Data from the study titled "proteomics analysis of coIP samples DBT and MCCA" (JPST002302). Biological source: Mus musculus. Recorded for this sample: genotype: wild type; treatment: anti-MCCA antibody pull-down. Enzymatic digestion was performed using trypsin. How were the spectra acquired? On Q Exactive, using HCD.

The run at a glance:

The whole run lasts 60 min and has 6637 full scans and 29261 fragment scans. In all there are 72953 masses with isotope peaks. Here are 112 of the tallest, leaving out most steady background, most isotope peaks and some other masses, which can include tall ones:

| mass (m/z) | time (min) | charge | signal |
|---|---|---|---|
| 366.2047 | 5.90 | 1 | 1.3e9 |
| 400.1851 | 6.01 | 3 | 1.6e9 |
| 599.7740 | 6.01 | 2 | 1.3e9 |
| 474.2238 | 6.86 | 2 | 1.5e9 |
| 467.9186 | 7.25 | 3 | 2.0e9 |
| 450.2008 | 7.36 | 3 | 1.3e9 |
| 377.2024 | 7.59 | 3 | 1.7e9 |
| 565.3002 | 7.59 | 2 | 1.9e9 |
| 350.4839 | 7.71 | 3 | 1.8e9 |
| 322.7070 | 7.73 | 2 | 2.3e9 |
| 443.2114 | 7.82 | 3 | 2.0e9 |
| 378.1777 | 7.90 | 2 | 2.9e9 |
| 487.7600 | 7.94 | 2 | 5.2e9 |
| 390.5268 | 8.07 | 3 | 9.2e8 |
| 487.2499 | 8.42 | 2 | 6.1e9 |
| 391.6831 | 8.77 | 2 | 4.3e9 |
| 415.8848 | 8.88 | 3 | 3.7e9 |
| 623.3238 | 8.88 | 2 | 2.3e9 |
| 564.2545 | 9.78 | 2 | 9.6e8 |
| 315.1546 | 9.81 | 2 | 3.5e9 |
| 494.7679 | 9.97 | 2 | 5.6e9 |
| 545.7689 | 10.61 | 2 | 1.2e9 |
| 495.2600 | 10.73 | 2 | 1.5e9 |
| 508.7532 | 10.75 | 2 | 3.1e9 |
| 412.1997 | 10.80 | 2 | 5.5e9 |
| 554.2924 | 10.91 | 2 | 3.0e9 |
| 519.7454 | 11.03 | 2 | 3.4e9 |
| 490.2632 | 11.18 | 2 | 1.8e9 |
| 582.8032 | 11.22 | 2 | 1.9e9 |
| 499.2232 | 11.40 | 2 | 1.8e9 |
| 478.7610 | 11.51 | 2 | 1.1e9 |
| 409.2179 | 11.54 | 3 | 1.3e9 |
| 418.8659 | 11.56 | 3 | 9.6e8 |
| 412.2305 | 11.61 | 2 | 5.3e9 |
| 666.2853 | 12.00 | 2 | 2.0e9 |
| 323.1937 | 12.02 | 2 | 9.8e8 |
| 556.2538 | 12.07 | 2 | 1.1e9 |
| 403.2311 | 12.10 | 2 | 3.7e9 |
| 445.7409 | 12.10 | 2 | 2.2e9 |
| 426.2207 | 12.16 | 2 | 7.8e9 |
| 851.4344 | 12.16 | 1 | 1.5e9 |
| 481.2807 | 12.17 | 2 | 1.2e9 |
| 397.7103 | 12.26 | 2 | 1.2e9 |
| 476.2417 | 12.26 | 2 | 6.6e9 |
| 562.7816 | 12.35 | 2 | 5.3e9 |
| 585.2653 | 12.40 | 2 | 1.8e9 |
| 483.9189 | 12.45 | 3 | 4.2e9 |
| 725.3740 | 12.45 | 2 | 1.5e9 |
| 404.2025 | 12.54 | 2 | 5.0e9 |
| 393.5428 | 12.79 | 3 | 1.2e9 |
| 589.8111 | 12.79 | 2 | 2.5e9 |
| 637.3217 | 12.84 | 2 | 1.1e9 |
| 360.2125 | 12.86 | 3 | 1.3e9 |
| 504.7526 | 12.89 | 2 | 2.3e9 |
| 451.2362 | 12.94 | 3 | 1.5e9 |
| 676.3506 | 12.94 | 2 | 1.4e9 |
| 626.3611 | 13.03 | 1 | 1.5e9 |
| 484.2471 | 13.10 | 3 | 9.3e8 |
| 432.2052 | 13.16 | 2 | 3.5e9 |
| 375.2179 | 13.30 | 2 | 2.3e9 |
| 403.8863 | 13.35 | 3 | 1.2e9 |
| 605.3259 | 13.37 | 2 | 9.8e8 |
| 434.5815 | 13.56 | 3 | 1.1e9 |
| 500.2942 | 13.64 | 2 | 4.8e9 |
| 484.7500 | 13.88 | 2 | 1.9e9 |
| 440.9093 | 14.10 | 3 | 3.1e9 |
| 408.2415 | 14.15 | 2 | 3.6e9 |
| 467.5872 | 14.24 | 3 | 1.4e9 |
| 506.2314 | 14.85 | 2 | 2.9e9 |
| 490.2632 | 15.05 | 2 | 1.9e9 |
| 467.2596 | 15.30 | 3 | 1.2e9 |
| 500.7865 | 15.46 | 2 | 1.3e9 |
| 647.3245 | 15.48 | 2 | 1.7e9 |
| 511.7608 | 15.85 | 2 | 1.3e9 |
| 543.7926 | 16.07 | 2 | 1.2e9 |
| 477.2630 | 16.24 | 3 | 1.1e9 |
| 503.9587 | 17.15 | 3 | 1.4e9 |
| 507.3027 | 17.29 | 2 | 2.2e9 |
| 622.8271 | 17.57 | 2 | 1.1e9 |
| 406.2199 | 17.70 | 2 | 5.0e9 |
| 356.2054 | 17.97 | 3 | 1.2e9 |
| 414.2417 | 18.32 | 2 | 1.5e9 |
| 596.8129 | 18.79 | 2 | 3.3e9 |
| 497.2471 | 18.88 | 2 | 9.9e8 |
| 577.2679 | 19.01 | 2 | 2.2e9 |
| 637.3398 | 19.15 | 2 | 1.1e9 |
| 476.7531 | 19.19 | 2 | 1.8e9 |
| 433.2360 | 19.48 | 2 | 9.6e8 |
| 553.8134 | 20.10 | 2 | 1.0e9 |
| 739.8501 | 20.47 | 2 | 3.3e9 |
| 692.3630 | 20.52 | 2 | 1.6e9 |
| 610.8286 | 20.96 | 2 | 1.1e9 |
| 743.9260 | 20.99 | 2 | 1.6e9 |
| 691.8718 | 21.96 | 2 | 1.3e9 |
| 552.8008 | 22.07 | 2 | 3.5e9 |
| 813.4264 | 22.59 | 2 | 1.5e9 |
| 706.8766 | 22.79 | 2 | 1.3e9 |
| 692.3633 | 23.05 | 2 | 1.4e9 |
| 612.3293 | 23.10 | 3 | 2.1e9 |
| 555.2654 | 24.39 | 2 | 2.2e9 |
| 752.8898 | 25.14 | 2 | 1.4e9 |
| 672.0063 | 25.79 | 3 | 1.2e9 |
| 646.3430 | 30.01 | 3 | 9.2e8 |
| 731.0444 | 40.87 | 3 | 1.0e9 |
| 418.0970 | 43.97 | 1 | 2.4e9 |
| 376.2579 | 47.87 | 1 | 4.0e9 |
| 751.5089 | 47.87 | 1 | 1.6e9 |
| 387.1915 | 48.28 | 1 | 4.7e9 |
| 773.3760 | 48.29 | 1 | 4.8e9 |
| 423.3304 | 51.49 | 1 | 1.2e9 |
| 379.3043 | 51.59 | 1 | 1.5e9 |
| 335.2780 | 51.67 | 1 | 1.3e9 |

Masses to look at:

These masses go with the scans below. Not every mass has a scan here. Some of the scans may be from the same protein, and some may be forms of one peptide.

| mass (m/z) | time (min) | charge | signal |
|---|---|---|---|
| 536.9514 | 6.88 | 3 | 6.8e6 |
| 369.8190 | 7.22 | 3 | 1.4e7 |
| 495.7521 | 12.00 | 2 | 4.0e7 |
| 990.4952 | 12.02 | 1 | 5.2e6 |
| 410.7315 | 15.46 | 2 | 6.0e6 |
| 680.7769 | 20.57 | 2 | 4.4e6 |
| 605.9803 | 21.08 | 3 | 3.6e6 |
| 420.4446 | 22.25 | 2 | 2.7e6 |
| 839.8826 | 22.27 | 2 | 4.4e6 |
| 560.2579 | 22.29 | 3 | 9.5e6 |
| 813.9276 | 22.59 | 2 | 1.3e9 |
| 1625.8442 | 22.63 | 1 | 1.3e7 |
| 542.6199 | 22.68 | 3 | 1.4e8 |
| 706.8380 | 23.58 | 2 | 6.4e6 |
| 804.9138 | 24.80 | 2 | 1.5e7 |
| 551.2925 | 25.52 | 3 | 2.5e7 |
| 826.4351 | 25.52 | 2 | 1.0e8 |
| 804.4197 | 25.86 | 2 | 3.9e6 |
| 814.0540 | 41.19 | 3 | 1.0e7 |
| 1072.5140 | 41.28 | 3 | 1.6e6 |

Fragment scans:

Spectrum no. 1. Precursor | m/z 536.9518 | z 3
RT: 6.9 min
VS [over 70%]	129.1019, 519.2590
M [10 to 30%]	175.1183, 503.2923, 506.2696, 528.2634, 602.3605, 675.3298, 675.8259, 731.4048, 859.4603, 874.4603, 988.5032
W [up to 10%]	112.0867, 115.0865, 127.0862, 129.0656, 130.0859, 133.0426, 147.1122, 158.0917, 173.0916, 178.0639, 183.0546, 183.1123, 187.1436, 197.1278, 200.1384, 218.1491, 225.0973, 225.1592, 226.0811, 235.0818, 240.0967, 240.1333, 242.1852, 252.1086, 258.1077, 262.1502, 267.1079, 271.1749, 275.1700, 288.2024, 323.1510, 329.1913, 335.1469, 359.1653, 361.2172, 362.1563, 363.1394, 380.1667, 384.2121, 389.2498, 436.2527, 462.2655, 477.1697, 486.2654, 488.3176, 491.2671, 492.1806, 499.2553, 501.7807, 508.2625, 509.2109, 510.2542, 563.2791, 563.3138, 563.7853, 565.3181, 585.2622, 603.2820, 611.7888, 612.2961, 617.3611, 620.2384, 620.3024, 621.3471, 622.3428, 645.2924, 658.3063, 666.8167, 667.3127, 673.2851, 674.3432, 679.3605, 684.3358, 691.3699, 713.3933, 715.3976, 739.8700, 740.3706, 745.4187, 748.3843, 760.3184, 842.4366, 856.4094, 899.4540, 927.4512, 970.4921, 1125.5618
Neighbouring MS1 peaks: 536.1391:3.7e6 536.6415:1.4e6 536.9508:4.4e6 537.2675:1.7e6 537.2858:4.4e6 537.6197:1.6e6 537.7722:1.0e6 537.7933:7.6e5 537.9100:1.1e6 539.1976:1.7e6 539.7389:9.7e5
Ions assigned: [(175.1183, "y1"), (288.2024, "y2"), (389.2498, "y3"), (503.2923, "y4"), (602.3605, "y5"), (731.4048, "y6"), (859.4603, "y7"), (988.5032, "y8"), (1125.5618, "y9"), (563.2791, "y9++"), (620.3024, "y10++"), (684.3358, "y11++"), (748.3843, "y12++"), (499.2553, "y12+++"), (242.1852, "b2"), (621.3471, "b5"), (158.0917, "y1-NH3"), (271.1749, "y2-NH3"), (486.2654, "y4-NH3"), (713.3933, "y6-H2O"), (842.4366, "y7-NH3"), (970.4921, "y8-H2O"), (611.7888, "y10-NH3++"), (675.3298, "y11-H2O++"), (675.8259, "y11-NH3++"), (739.8700, "y12-NH3++"), (225.1592, "b2-NH3"), (380.1667, "internal QNH"), (508.2625, "internal KQNH"), (509.2109, "internal QNHE"), (112.0867, "imm R-NH3"), (563.7853, "y9++ M+1"), (612.2961, "y10-NH3++ M+1"), (740.3706, "y12-NH3++ M+1")]
Best match: LKQNHEQEVNTLR, 0.99

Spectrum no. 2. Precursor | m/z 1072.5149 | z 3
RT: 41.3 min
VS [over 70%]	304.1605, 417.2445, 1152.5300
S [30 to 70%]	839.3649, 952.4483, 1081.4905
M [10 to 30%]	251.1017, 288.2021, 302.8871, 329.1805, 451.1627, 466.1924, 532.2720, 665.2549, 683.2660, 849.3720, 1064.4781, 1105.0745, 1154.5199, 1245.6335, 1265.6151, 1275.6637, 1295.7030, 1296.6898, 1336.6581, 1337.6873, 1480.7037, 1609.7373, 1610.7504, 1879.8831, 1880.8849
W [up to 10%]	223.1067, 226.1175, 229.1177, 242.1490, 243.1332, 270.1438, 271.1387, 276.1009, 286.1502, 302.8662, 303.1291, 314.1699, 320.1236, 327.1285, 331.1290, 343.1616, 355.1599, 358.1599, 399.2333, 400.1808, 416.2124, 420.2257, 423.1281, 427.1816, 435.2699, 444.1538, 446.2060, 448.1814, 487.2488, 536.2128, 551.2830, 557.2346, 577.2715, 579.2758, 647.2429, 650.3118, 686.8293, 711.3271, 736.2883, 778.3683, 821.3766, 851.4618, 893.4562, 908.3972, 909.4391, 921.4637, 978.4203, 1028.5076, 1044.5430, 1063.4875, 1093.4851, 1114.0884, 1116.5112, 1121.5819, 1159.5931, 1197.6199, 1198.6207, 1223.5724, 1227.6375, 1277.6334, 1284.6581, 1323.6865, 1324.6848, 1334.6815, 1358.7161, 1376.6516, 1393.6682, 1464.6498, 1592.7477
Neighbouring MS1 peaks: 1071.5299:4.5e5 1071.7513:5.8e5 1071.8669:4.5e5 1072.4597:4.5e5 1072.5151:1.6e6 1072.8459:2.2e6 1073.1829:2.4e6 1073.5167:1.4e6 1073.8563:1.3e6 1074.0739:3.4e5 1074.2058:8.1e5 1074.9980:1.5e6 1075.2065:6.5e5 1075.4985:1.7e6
Ions assigned: [(304.1605, "y2"), (417.2445, "y3"), (532.2720, "y4"), (683.2660, "y5"), (839.3649, "y6"), (952.4483, "y7"), (1081.4905, "y8"), (1152.5300, "y9"), (1265.6151, "y10"), (1480.7037, "y12"), (1609.7373, "y13"), (1879.8831, "y16"), (251.1017, "b2"), (466.1924, "b4"), (579.2758, "b5"), (650.3118, "b6"), (778.3683, "b7"), (1223.5724, "b11"), (1336.6581, "b12"), (1393.6682, "b13"), (286.1502, "y2-H2O"), (399.2333, "y3-H2O"), (665.2549, "y5-H2O"), (1063.4875, "y8-H2O"), (320.1236, "b3-H2O"), (448.1814, "b4-H2O"), (1376.6516, "b13-NH3"), (223.1067, "a2"), (551.2830, "a5"), (229.1177, "internal VE"), (242.1490, "internal QL"), (243.1332, "internal EI"), (271.1387, "internal GNV"), (276.1009, "internal QM[Oxidation]"), (303.1291, "internal SSQ"), (314.1699, "internal LAE"), (329.1805, "internal SQL"), (343.1616, "internal NVE"), (358.1599, "internal DLE"), (400.1808, "internal GNVE"), (416.2124, "internal SSQL"), (423.1281, "internal RC[Trioxidation]D"), (446.2060, "internal M[Oxidation]QGL"), (536.2128, "internal IRC[Trioxidation]D"), (1610.7504, "y13 M+1"), (1880.8849, "y16 M+1")]
Best match: YSSQLAQM[Oxidation]QGLIGNVESQLAEIRC[Trioxidation]DLER, 0.90

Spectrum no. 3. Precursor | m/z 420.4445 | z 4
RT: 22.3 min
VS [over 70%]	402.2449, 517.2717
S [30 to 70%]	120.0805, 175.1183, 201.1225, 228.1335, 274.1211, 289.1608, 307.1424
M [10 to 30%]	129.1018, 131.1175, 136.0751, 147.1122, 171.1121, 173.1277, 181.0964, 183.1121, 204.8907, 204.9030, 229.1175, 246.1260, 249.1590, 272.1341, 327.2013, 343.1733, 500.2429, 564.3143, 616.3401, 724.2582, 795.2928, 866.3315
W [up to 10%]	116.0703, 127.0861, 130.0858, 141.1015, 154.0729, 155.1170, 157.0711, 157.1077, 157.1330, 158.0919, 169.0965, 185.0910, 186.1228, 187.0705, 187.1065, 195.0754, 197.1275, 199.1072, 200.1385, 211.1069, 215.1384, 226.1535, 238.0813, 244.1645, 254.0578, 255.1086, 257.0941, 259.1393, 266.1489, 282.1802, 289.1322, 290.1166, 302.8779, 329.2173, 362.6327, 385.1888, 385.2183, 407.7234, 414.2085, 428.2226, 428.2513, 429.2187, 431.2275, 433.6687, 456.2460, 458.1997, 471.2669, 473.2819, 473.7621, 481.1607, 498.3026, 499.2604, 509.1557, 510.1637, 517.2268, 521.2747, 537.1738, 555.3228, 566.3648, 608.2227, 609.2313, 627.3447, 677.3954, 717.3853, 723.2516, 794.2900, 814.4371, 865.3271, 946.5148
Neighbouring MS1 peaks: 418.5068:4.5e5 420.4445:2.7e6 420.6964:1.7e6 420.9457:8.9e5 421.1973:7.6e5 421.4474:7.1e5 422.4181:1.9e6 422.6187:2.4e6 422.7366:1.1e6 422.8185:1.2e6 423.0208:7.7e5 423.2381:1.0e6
Ions assigned: [(175.1183, "y1"), (289.1608, "y2"), (402.2449, "y3"), (517.2717, "y4"), (259.1393, "y4++"), (616.3401, "y5"), (717.3853, "y6"), (814.4371, "y7"), (407.7234, "y7++"), (228.1335, "b2"), (327.2013, "b3"), (456.2460, "b4"), (723.2516, "b6"), (794.2900, "b7"), (865.3271, "b8"), (157.1077, "y1-H2O"), (158.0919, "y1-NH3"), (272.1341, "y2-NH3"), (385.2183, "y3-NH3"), (499.2604, "y4-H2O"), (500.2429, "y4-NH3"), (211.1069, "b2-NH3"), (200.1385, "a2"), (428.2513, "a4")]
Best match: LNVEVDAAPTVDLNR, carrying an iron(III) ion in place of three protons (+52.911 Da) at an undetermined site, 0.90

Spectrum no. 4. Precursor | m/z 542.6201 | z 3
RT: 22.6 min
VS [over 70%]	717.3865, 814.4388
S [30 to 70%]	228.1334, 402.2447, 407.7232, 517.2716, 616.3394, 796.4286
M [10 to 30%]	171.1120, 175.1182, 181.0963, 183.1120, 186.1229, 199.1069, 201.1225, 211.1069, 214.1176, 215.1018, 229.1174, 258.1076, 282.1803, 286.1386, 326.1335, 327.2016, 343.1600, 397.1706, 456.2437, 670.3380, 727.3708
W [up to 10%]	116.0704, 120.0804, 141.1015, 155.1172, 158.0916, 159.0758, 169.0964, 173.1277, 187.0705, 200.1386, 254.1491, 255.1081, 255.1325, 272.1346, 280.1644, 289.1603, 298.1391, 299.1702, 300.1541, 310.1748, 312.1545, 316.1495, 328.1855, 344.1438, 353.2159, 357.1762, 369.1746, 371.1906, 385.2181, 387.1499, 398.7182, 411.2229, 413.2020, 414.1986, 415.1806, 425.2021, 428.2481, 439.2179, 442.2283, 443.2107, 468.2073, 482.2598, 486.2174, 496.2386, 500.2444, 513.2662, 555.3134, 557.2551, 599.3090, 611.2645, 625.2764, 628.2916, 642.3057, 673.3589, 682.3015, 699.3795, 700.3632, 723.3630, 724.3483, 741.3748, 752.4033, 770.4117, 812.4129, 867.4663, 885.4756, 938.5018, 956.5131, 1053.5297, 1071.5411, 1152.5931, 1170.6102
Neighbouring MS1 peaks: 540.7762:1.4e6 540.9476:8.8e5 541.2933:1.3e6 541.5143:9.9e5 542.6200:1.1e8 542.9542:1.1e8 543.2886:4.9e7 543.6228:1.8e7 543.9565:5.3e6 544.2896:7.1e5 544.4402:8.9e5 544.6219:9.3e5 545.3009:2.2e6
Relative to scan 3, this peptide measures about 52.91 Da lighter. Recurring here: scan 3's y1, y2, y3, y4, y5, y6, y7 and y7++. Moved by the same mass: scan 3's b6 to 670.3380, b7 to 741.3748, b8 to 812.4129.
Ions assigned: [(175.1182, "y1"), (289.1603, "y2"), (402.2447, "y3"), (517.2716, "y4"), (616.3394, "y5"), (717.3865, "y6"), (814.4388, "y7"), (407.7232, "y7++"), (885.4756, "y8"), (956.5131, "y9"), (1071.5411, "y10"), (1170.6102, "y11"), (228.1334, "b2"), (327.2016, "b3"), (456.2437, "b4"), (555.3134, "b5"), (670.3380, "b6"), (741.3748, "b7"), (812.4129, "b8"), (158.0916, "y1-NH3"), (272.1346, "y2-NH3"), (385.2181, "y3-NH3"), (500.2444, "y4-NH3"), (599.3090, "y5-NH3"), (699.3795, "y6-H2O"), (700.3632, "y6-NH3"), (796.4286, "y7-H2O"), (398.7182, "y7-H2O++"), (867.4663, "y8-H2O"), (938.5018, "y9-H2O"), (1053.5297, "y10-H2O"), (1152.5931, "y11-H2O"), (211.1069, "b2-NH3"), (310.1748, "b3-NH3"), (439.2179, "b4-NH3"), (723.3630, "b7-H2O"), (724.3483, "b7-NH3"), (200.1386, "a2"), (428.2481, "a4"), (141.1015, "internal AP-CO"), (159.0758, "internal DA-CO"), (169.0964, "internal AP"), (171.1120, "internal PT-CO"), (173.1277, "internal TV-CO"), (181.0963, "internal PT-H2O"), (183.1120, "internal TV-H2O"), (186.1229, "internal NV-CO"), (187.0705, "internal DA"), (199.1069, "internal PT"), (201.1225, "internal TV"), (214.1176, "internal NV"), (215.1018, "internal VD"), (229.1174, "internal VE"), (258.1076, "internal DAA"), (286.1386, "internal VDA"), (298.1391, "internal TVD-H2O"), (316.1495, "internal TVD"), (326.1335, "internal EVD-H2O"), (328.1855, "internal VEV"), (343.1600, "internal NVE"), (344.1438, "internal EVD"), (357.1762, "internal VDAA"), (413.2020, "internal PTVD"), (415.1806, "internal EVDA"), (442.2283, "internal NVEV"), (443.2107, "internal VEVD")]
Best match: LNVEVDAAPTVDLNR, 0.99

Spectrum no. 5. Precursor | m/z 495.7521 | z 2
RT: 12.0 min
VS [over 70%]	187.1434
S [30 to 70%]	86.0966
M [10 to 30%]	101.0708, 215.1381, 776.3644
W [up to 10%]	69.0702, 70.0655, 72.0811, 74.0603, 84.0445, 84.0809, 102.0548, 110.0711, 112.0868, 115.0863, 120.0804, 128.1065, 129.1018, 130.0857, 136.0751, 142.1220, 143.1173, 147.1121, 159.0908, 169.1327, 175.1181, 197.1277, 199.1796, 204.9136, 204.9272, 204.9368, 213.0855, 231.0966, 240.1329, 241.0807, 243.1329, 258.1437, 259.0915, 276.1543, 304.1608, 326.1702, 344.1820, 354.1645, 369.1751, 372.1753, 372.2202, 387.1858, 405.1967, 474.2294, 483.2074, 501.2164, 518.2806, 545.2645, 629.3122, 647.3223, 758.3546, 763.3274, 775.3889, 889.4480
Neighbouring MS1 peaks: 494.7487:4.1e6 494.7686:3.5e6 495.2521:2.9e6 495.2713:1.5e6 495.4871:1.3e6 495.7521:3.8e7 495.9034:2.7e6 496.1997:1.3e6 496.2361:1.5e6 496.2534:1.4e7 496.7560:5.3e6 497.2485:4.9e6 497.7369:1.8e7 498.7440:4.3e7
Ions assigned: [(276.1543, "y2"), (405.1967, "y3"), (518.2806, "y4"), (647.3223, "y5"), (776.3644, "y6"), (889.4480, "y7"), (215.1381, "b2"), (344.1820, "b3"), (258.1437, "y2-H2O"), (387.1858, "y3-H2O"), (629.3122, "y5-H2O"), (758.3546, "y6-H2O"), (197.1277, "b2-H2O"), (326.1702, "b3-H2O"), (74.0603, "a1"), (187.1434, "a2"), (231.0966, "internal EE-CO"), (241.0807, "internal EE-H2O"), (243.1329, "internal IE"), (259.0915, "internal EE"), (354.1645, "internal IEE-H2O"), (372.1753, "internal IEE"), (501.2164, "internal EELE"), (84.0445, "imm E-H2O"), (84.0809, "imm K-NH3"), (86.0966, "imm L/I"), (102.0548, "imm E")]
Best match: TIEELEKE, 0.99
From: Glycerol-3-phosphate dehydrogenase 1-like protein (Gpd1l, Q3ULJ0)

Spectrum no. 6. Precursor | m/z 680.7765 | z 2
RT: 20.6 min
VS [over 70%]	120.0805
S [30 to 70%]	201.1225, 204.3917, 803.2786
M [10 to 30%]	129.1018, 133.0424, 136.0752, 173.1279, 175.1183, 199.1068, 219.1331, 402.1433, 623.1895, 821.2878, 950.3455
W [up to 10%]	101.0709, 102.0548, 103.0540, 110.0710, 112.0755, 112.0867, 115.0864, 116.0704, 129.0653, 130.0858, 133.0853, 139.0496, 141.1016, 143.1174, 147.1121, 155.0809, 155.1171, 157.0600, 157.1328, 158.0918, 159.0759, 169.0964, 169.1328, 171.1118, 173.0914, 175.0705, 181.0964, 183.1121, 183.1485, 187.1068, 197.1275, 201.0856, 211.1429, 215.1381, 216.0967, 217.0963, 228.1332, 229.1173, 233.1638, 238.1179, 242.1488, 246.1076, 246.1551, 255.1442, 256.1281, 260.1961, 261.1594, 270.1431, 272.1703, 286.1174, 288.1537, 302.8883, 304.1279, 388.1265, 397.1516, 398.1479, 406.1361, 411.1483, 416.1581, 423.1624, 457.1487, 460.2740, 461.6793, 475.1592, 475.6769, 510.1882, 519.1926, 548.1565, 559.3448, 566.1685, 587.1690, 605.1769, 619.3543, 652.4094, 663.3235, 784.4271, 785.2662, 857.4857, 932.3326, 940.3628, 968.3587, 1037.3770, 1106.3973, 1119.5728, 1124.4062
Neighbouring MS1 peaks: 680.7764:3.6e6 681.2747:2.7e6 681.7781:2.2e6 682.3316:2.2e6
Ions assigned: [(219.1331, "y2"), (159.0759, "b2"), (246.1076, "b3"), (406.1361, "b4"), (566.1685, "b5"), (623.1895, "b6"), (821.2878, "b8"), (968.3587, "b9"), (201.1225, "y2-H2O"), (288.1537, "y3-H2O"), (388.1265, "b4-H2O"), (548.1565, "b5-H2O"), (605.1769, "b6-H2O"), (803.2786, "b8-H2O"), (950.3455, "b9-H2O"), (1037.3770, "b10-H2O"), (1124.4062, "b11-H2O"), (940.3628, "a9"), (238.1179, "internal GPT-H2O"), (256.1281, "internal GPT"), (416.1581, "internal C[Carbamidomethyl]GPT"), (120.0805, "imm F"), (133.0424, "imm C(cam)")]
Best match: TGSC[Carbamidomethyl]C[Carbamidomethyl]GPTFSSLS, 0.99

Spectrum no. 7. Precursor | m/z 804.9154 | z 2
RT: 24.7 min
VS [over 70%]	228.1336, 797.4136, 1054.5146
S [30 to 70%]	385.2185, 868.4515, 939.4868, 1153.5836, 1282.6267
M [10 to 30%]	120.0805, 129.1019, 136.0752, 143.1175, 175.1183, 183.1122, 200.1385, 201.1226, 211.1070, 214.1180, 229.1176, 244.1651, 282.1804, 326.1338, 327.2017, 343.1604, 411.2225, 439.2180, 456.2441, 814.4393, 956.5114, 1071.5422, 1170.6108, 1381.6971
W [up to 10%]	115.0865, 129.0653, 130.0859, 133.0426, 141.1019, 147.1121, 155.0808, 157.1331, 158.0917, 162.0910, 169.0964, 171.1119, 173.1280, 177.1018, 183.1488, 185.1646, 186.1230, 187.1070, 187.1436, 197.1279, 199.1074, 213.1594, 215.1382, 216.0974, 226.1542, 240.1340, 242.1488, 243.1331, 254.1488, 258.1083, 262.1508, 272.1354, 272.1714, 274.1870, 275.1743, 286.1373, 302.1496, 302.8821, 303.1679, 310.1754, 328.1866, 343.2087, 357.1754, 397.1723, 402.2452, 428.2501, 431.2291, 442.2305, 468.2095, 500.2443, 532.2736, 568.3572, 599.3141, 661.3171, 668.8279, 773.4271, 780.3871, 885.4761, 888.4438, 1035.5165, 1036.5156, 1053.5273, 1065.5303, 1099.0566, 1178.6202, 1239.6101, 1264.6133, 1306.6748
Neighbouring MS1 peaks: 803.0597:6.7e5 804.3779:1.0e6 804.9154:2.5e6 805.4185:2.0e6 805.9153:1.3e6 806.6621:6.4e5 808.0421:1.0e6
Ions assigned: -
Best match: not identified

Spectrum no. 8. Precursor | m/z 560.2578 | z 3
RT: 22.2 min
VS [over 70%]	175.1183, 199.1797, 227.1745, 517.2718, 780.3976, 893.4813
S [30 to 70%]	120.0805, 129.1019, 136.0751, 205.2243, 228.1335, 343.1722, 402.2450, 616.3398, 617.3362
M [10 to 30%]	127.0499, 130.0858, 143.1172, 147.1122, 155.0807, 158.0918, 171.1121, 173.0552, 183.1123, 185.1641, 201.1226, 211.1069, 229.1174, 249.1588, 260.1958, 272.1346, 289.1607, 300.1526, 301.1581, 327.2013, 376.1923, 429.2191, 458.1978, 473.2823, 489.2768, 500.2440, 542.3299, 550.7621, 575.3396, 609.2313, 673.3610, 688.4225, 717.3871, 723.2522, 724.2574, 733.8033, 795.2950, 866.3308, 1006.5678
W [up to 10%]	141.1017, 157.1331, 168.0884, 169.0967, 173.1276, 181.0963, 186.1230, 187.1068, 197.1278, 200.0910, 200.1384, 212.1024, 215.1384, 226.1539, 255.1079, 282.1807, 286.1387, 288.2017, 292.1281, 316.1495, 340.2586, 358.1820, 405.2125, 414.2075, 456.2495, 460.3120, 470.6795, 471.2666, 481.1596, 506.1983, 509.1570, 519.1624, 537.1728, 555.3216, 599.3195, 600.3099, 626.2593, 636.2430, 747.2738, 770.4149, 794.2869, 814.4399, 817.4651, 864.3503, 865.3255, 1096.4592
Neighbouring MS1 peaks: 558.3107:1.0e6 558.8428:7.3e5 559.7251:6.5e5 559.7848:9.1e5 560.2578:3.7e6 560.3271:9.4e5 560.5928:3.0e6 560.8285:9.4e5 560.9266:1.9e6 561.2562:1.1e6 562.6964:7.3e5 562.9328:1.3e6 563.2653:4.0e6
The same neutral mass as scan 3, in a different charge state and at about the same time. The peaks in common include scan 3's b8, y1, y2, y3, y4, y5, y6 and y7.
Ions assigned: [(175.1183, "y1"), (289.1607, "y2"), (402.2450, "y3"), (517.2718, "y4"), (616.3398, "y5"), (717.3871, "y6"), (814.4399, "y7"), (228.1335, "b2"), (327.2013, "b3"), (723.2522, "b6"), (794.2869, "b7"), (865.3255, "b8"), (158.0918, "y1-NH3"), (272.1346, "y2-NH3"), (500.2440, "y4-NH3"), (599.3195, "y5-NH3"), (211.1069, "b2-NH3"), (200.1384, "a2"), (316.1495, "internal TVD")]
Best match: LNVEVDAAPTVDLNR plus an iron(III) ion in place of three protons (+52.911 Da), site not determined, 0.90

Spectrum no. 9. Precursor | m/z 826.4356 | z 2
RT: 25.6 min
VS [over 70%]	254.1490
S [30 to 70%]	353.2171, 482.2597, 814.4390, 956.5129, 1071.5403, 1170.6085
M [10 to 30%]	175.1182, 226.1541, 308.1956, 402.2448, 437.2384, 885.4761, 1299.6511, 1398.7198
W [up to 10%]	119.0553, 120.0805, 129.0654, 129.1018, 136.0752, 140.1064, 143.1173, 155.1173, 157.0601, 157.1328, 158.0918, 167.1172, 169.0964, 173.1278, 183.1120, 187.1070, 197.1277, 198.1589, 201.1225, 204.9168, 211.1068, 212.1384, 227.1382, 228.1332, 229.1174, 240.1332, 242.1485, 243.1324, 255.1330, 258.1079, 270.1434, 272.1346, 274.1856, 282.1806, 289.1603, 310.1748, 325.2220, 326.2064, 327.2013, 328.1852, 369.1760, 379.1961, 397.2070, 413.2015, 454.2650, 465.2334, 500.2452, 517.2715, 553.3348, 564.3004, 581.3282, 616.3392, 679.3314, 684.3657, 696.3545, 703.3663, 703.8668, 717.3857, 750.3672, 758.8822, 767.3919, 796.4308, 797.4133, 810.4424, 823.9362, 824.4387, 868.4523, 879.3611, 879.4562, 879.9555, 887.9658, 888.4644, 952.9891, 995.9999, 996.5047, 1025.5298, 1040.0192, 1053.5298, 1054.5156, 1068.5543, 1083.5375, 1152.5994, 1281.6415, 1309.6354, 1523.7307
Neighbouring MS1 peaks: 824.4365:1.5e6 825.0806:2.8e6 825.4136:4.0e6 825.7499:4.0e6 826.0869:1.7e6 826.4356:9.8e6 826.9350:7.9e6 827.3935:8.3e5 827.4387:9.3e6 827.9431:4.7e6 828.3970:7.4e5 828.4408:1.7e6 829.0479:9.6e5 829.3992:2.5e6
Against scan 4, the neutral mass is about 26.02 Da heavier. The peaks in common include that scan's y4, y5, y6, y7, y8, y9, y10 and y11. Moved by the same mass: that scan's b2 to 254.1490, b3 to 353.2171, b4 to 482.2597, b5 to 581.3282, b6 to 696.3545.
Ions assigned: [(175.1182, "y1"), (289.1603, "y2"), (402.2448, "y3"), (517.2715, "y4"), (616.3392, "y5"), (717.3857, "y6"), (814.4390, "y7"), (885.4761, "y8"), (956.5129, "y9"), (1071.5403, "y10"), (1170.6085, "y11"), (1299.6511, "y12"), (1398.7198, "y13"), (140.1064, "b1"), (254.1490, "b2"), (353.2171, "b3"), (482.2597, "b4"), (581.3282, "b5"), (696.3545, "b6"), (767.3919, "b7"), (158.0918, "y1-NH3"), (272.1346, "y2-NH3"), (500.2452, "y4-NH3"), (796.4308, "y7-H2O"), (797.4133, "y7-NH3"), (868.4523, "y8-NH3"), (1053.5298, "y10-H2O"), (1054.5156, "y10-NH3"), (1152.5994, "y11-H2O"), (1281.6415, "y12-H2O"), (465.2334, "b4-NH3"), (564.3004, "b5-NH3"), (679.3314, "b6-NH3"), (750.3672, "b7-NH3"), (226.1541, "a2"), (325.2220, "a3"), (454.2650, "a4"), (553.3348, "a5"), (169.0964, "internal AP"), (173.1278, "internal TV-CO"), (183.1120, "internal TV-H2O"), (201.1225, "internal TV"), (211.1068, "internal VE-H2O"), (228.1332, "internal LN"), (229.1174, "internal VE"), (240.1332, "internal AAP"), (258.1079, "internal DAA"), (270.1434, "internal APT"), (310.1748, "internal VEV-H2O"), (328.1852, "internal VEV"), (413.2015, "internal PTVD")]
Best match: [Delta:H(2)C(2)]-LNVEVDAAPTVDLNR, 0.85

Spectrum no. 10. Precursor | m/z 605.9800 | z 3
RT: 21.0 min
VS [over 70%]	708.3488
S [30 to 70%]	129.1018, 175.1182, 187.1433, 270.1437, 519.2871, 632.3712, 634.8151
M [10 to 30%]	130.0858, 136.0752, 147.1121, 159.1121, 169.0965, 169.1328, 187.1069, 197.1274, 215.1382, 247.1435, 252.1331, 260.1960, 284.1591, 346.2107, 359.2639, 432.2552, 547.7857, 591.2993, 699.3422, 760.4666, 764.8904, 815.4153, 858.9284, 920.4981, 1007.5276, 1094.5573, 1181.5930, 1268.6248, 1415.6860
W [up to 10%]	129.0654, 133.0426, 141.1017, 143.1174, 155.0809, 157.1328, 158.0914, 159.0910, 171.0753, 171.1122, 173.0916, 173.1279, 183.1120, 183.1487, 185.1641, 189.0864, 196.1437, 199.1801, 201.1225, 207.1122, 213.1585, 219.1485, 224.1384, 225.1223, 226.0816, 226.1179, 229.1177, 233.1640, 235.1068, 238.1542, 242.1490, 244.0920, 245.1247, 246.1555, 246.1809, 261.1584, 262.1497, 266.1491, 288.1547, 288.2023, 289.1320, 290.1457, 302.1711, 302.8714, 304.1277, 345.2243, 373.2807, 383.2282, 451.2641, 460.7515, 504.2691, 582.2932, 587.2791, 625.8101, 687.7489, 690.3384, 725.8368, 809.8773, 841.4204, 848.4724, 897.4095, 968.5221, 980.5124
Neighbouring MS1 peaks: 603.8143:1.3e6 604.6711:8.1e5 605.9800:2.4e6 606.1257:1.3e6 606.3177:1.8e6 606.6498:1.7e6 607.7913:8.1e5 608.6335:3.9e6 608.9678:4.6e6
Ions assigned: [(175.1182, "y1"), (262.1497, "y2"), (432.2552, "y4"), (519.2871, "y5"), (632.3712, "y6"), (760.4666, "y7"), (920.4981, "y8"), (460.7515, "y8++"), (1007.5276, "y9"), (504.2691, "y9++"), (1094.5573, "y10"), (547.7857, "y10++"), (1181.5930, "y11"), (591.2993, "y11++"), (1268.6248, "y12"), (634.8151, "y12++"), (1415.6860, "y13"), (708.3488, "y13++"), (764.8904, "y14++"), (815.4153, "y15++"), (858.9284, "y16++"), (187.1069, "b2"), (288.1547, "b3"), (158.0914, "y1-NH3"), (245.1247, "y2-NH3"), (582.2932, "y11-H2O++"), (625.8101, "y12-H2O++"), (699.3422, "y13-H2O++"), (169.0965, "b2-H2O"), (270.1437, "b3-H2O"), (383.2282, "b4-H2O"), (159.1121, "a2"), (143.1174, "internal GL-CO"), (171.0753, "internal ST-H2O"), (171.1122, "internal GL"), (173.1279, "internal LS-CO"), (183.1120, "internal LS-H2O"), (187.1433, "internal TI-CO"), (189.0864, "internal ST"), (197.1274, "internal TI-H2O"), (201.1225, "internal LS"), (207.1122, "internal FS-CO"), (215.1382, "internal TI"), (233.1640, "internal IF-CO"), (235.1068, "internal FS"), (261.1584, "internal IF"), (284.1591, "internal STI-H2O"), (289.1320, "internal C[Carbamidomethyl]K"), (302.1711, "internal STI"), (133.0426, "imm C(cam)")]
Best match: VSTIFSSSSC[Carbamidomethyl]KLSGLSR, 0.99

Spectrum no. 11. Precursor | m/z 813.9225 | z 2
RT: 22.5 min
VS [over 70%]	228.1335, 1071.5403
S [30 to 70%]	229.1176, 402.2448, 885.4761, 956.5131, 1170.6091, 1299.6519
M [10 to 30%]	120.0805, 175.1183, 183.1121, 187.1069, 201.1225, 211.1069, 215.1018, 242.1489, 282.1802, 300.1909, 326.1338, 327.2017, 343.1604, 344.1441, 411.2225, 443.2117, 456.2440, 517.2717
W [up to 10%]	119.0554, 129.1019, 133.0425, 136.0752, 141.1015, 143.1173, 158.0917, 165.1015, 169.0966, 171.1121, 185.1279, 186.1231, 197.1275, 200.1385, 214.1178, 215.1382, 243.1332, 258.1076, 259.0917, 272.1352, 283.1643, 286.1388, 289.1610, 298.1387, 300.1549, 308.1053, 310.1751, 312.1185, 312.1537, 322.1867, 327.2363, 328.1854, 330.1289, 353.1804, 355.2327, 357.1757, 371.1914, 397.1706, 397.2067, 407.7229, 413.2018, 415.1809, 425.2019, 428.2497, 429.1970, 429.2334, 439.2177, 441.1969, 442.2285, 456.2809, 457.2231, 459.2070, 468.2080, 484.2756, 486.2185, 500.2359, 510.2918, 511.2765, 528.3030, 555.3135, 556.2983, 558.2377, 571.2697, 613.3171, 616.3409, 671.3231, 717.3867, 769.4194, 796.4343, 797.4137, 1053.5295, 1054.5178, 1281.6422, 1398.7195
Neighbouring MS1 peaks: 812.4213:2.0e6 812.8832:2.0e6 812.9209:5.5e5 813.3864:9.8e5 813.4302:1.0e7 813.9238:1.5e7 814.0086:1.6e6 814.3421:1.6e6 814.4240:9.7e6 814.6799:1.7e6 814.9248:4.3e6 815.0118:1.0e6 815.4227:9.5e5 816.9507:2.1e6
Ions assigned: [(175.1183, "y1"), (289.1610, "y2"), (402.2448, "y3"), (517.2717, "y4"), (616.3409, "y5"), (717.3867, "y6"), (407.7229, "y7++"), (885.4761, "y8"), (956.5131, "y9"), (1071.5403, "y10"), (1170.6091, "y11"), (1299.6519, "y12"), (1398.7195, "y13"), (228.1335, "b2"), (327.2017, "b3"), (456.2440, "b4"), (555.3135, "b5"), (158.0917, "y1-NH3"), (272.1352, "y2-NH3"), (796.4343, "y7-H2O"), (797.4137, "y7-NH3"), (1053.5295, "y10-H2O"), (1054.5178, "y10-NH3"), (1281.6422, "y12-H2O"), (211.1069, "b2-NH3"), (310.1751, "b3-NH3"), (439.2177, "b4-NH3"), (200.1385, "a2"), (428.2497, "a4"), (141.1015, "internal AP-CO"), (169.0966, "internal AP"), (183.1121, "internal TV-H2O"), (186.1231, "internal NV-CO"), (187.1069, "internal VD-CO"), (201.1225, "internal TV"), (214.1178, "internal NV"), (215.1018, "internal VD"), (229.1176, "internal VE"), (258.1076, "internal DAA"), (286.1388, "internal VDA"), (326.1338, "internal EVD-H2O"), (328.1854, "internal VEV"), (343.1604, "internal NVE"), (344.1441, "internal EVD"), (357.1757, "internal VDAA"), (413.2018, "internal PTVD"), (415.1809, "internal EVDA"), (429.2334, "internal TVDL"), (442.2285, "internal NVEV"), (443.2117, "internal VEVD")]
Best match: LNVEVDAAPTVDLNR via the M+1 peak, 0.80; else LN[Deamidated]VEVDAAPTVDLNR, 0.10
Either deamidation, or the instrument picked a heavier isotope.

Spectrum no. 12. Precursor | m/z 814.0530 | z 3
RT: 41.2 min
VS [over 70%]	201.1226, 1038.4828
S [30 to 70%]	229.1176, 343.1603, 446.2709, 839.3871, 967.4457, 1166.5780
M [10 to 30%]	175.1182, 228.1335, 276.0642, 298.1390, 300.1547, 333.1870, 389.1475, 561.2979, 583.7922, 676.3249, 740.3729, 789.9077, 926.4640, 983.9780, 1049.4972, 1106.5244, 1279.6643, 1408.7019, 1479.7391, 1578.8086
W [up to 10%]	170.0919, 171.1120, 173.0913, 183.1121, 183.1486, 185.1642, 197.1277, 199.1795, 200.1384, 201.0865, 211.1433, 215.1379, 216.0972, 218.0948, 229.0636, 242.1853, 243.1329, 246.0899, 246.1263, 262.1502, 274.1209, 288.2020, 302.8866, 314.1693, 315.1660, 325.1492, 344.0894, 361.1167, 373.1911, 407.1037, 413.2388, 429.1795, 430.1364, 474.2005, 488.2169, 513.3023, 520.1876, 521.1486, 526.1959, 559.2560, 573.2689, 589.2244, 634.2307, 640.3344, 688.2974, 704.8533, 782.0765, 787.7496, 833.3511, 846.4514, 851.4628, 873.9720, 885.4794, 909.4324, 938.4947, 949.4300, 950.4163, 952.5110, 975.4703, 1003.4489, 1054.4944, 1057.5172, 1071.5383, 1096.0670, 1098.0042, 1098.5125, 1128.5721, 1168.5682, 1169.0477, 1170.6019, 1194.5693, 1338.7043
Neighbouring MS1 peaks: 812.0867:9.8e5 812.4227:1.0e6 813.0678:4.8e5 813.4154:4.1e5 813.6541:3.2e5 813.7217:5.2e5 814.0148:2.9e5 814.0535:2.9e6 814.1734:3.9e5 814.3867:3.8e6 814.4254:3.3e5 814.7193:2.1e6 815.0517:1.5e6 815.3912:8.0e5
Ions assigned: [(175.1182, "y1"), (262.1502, "y2"), (333.1870, "y3"), (446.2709, "y4"), (561.2979, "y5"), (676.3249, "y6"), (839.3871, "y7"), (967.4457, "y8"), (1038.4828, "y9"), (1166.5780, "y10"), (583.7922, "y10++"), (1279.6643, "y11"), (640.3344, "y11++"), (1408.7019, "y12"), (704.8533, "y12++"), (1479.7391, "y13"), (740.3729, "y13++"), (1578.8086, "y14"), (789.9077, "y14++"), (846.4514, "y15++"), (926.4640, "y16++"), (983.9780, "y17++"), (1049.4972, "y18++"), (1106.5244, "y19++"), (229.1176, "b2"), (343.1603, "b3"), (474.2005, "b4"), (589.2244, "b5"), (1054.4944, "b18++"), (949.4300, "y8-H2O"), (950.4163, "y8-NH3"), (975.4703, "y17-NH3++"), (1098.0042, "y19-NH3++"), (325.1492, "b3-H2O"), (201.1226, "a2"), (315.1660, "a3"), (171.1120, "internal VA"), (173.0913, "internal AE-CO"), (200.1384, "internal KA"), (201.0865, "internal AE"), (215.1379, "internal EI-CO"), (218.0948, "internal NM-CO"), (228.1335, "internal LN"), (242.1853, "internal IK"), (243.1329, "internal EI"), (246.0899, "internal NM"), (246.1263, "internal C[Carbamidomethyl]I-CO"), (274.1209, "internal C[Carbamidomethyl]I"), (276.0642, "internal DC[Carbamidomethyl]"), (300.1547, "internal VAE"), (314.1693, "internal AEI"), (361.1167, "internal NMD"), (373.1911, "internal C[Carbamidomethyl]IV"), (389.1475, "internal DC[Carbamidomethyl]I"), (407.1037, "internal MDC[Carbamidomethyl]"), (413.2388, "internal IVAE"), (488.2169, "internal DC[Carbamidomethyl]IV"), (520.1876, "internal MDC[Carbamidomethyl]I"), (521.1486, "internal NMDC[Carbamidomethyl]"), (1098.5125, "y19-NH3++ M+1")]
Best match: DLNMDC[Carbamidomethyl]IVAEIKAQYDDIASR, 0.99

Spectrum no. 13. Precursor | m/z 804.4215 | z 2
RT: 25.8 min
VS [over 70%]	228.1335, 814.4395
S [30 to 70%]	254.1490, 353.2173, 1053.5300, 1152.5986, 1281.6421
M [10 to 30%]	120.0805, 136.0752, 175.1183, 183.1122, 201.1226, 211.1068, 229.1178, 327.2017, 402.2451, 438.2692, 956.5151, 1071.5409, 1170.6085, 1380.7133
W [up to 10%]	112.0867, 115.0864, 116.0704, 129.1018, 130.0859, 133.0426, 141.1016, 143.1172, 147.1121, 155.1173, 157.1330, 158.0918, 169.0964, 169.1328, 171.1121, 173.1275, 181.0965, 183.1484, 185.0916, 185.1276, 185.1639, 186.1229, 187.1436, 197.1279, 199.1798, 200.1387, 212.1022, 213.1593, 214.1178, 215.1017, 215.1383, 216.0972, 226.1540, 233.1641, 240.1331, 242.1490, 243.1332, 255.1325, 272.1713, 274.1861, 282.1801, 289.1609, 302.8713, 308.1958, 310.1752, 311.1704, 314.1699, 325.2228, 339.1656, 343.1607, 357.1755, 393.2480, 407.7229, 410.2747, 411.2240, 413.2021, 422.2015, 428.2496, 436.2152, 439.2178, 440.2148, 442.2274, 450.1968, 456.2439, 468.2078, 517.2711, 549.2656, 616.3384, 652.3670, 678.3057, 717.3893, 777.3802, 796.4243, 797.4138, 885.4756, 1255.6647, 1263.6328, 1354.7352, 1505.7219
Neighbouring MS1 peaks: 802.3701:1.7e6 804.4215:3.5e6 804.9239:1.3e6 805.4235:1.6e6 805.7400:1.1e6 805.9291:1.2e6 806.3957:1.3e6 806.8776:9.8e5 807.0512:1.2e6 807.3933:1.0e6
Against scan 4, the neutral mass is about 18.01 Da lighter. Shared peaks include that scan's y3, y4, y5, y6, y7, y7++, y8 and y9. Moved by the same mass: that scan's y10 to 1053.5300, y11 to 1152.5986.
Ions assigned: [(175.1183, "y1"), (289.1609, "y2"), (402.2451, "y3"), (517.2711, "y4"), (616.3384, "y5"), (717.3893, "y6"), (814.4395, "y7"), (407.7229, "y7++"), (885.4756, "y8"), (956.5151, "y9"), (1053.5300, "y10"), (1152.5986, "y11"), (1281.6421, "y12"), (1380.7133, "y13"), (228.1335, "b2"), (327.2017, "b3"), (456.2439, "b4"), (158.0918, "y1-NH3"), (796.4243, "y7-H2O"), (797.4138, "y7-NH3"), (1263.6328, "y12-H2O"), (211.1068, "b2-NH3"), (310.1752, "b3-NH3"), (439.2178, "b4-NH3"), (777.3802, "b8-NH3"), (200.1387, "a2"), (428.2496, "a4"), (141.1016, "internal AP-CO"), (169.0964, "internal AP"), (173.1275, "internal TV-CO"), (183.1122, "internal TV-H2O"), (186.1229, "internal NV-CO"), (201.1226, "internal TV"), (214.1178, "internal NV"), (215.1017, "internal VD"), (229.1178, "internal VE"), (240.1331, "internal AAP"), (339.1656, "internal VD[Dehydrated]AA"), (343.1607, "internal NVE"), (413.2021, "internal PTVD"), (442.2274, "internal NVEV"), (112.0867, "imm R-NH3")]
Best match: LNVEVD[Dehydrated]AAPTVDLNR, 0.90

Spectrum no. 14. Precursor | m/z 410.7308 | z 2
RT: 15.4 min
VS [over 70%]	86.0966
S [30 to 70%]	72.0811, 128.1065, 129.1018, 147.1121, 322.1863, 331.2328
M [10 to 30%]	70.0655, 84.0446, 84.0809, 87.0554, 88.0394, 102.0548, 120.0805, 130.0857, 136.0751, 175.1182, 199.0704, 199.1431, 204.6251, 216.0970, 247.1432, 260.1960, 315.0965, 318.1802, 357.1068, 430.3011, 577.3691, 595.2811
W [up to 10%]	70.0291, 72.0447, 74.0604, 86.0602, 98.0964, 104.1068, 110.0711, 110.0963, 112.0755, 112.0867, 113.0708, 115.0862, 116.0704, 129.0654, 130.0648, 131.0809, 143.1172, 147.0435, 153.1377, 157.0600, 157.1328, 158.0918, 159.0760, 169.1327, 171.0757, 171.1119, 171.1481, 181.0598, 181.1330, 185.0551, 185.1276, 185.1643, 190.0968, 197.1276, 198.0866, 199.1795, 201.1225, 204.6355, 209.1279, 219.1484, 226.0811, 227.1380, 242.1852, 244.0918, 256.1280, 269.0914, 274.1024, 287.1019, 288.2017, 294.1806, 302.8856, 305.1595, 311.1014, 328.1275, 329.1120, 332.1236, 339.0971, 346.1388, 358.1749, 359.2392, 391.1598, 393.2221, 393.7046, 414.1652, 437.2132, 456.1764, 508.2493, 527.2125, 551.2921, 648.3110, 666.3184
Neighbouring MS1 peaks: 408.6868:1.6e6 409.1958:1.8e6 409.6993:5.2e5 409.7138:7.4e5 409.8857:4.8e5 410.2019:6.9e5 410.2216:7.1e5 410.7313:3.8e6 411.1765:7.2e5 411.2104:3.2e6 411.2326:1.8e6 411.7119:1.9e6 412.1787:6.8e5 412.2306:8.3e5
Ions assigned: [(147.1121, "y1"), (260.1960, "y2"), (331.2328, "y3"), (430.3011, "y4"), (577.3691, "y5"), (244.0918, "b2"), (391.1598, "b3"), (129.1018, "y1-H2O"), (130.0857, "y1-NH3"), (242.1852, "y2-H2O"), (226.0811, "b2-H2O"), (87.0554, "a1"), (216.0970, "a2"), (318.1802, "internal FVA"), (72.0811, "imm V"), (84.0446, "imm E-H2O"), (84.0809, "imm K-NH3"), (86.0966, "imm L/I"), (102.0548, "imm E"), (120.0805, "imm F")]
Best match: NEFVALK, 0.95

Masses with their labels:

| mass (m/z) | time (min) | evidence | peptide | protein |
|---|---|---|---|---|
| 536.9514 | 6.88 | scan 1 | LKQNHEQEVNTLR | - |
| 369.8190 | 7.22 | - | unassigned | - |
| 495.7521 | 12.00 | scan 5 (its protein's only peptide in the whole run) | TIEELEKE | Gpd1l (rests on one peptide) |
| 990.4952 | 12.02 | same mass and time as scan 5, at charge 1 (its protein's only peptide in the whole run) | TIEELEKE | Gpd1l (rests on one peptide) |
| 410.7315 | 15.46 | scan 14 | NEFVALK | - |
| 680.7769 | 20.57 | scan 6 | TGSC[Carbamidomethyl]C[Carbamidomethyl]GPTFSSLS | - |
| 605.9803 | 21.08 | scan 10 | VSTIFSSSSC[Carbamidomethyl]KLSGLSR | - |
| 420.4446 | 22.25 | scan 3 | LNVEVDAAPTVDLNR, carrying an iron(III) ion in place of three protons (+52.911 Da) at an undetermined site | - |
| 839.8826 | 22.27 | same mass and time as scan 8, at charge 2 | LNVEVDAAPTVDLNR with an iron(III) ion in place of three protons (+52.911 Da); the site is not settled | - |
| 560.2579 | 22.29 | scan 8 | LNVEVDAAPTVDLNR with an iron(III) ion in place of three protons (+52.911 Da); the site is not settled | - |
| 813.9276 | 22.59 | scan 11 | LNVEVDAAPTVDLNR via the M+1 peak (uncertain) | - |
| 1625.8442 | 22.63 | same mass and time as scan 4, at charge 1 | LNVEVDAAPTVDLNR | - |
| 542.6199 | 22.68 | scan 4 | LNVEVDAAPTVDLNR | - |
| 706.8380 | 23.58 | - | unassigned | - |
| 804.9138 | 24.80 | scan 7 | unassigned | - |
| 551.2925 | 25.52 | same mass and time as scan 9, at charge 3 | [Delta:H(2)C(2)]-LNVEVDAAPTVDLNR | - |
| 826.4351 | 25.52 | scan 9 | [Delta:H(2)C(2)]-LNVEVDAAPTVDLNR | - |
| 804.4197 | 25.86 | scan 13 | LNVEVD[Dehydrated]AAPTVDLNR | - |
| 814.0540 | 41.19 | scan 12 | DLNMDC[Carbamidomethyl]IVAEIKAQYDDIASR | - |
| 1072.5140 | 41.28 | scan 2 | YSSQLAQM[Oxidation]QGLIGNVESQLAEIRC[Trioxidation]DLER | - |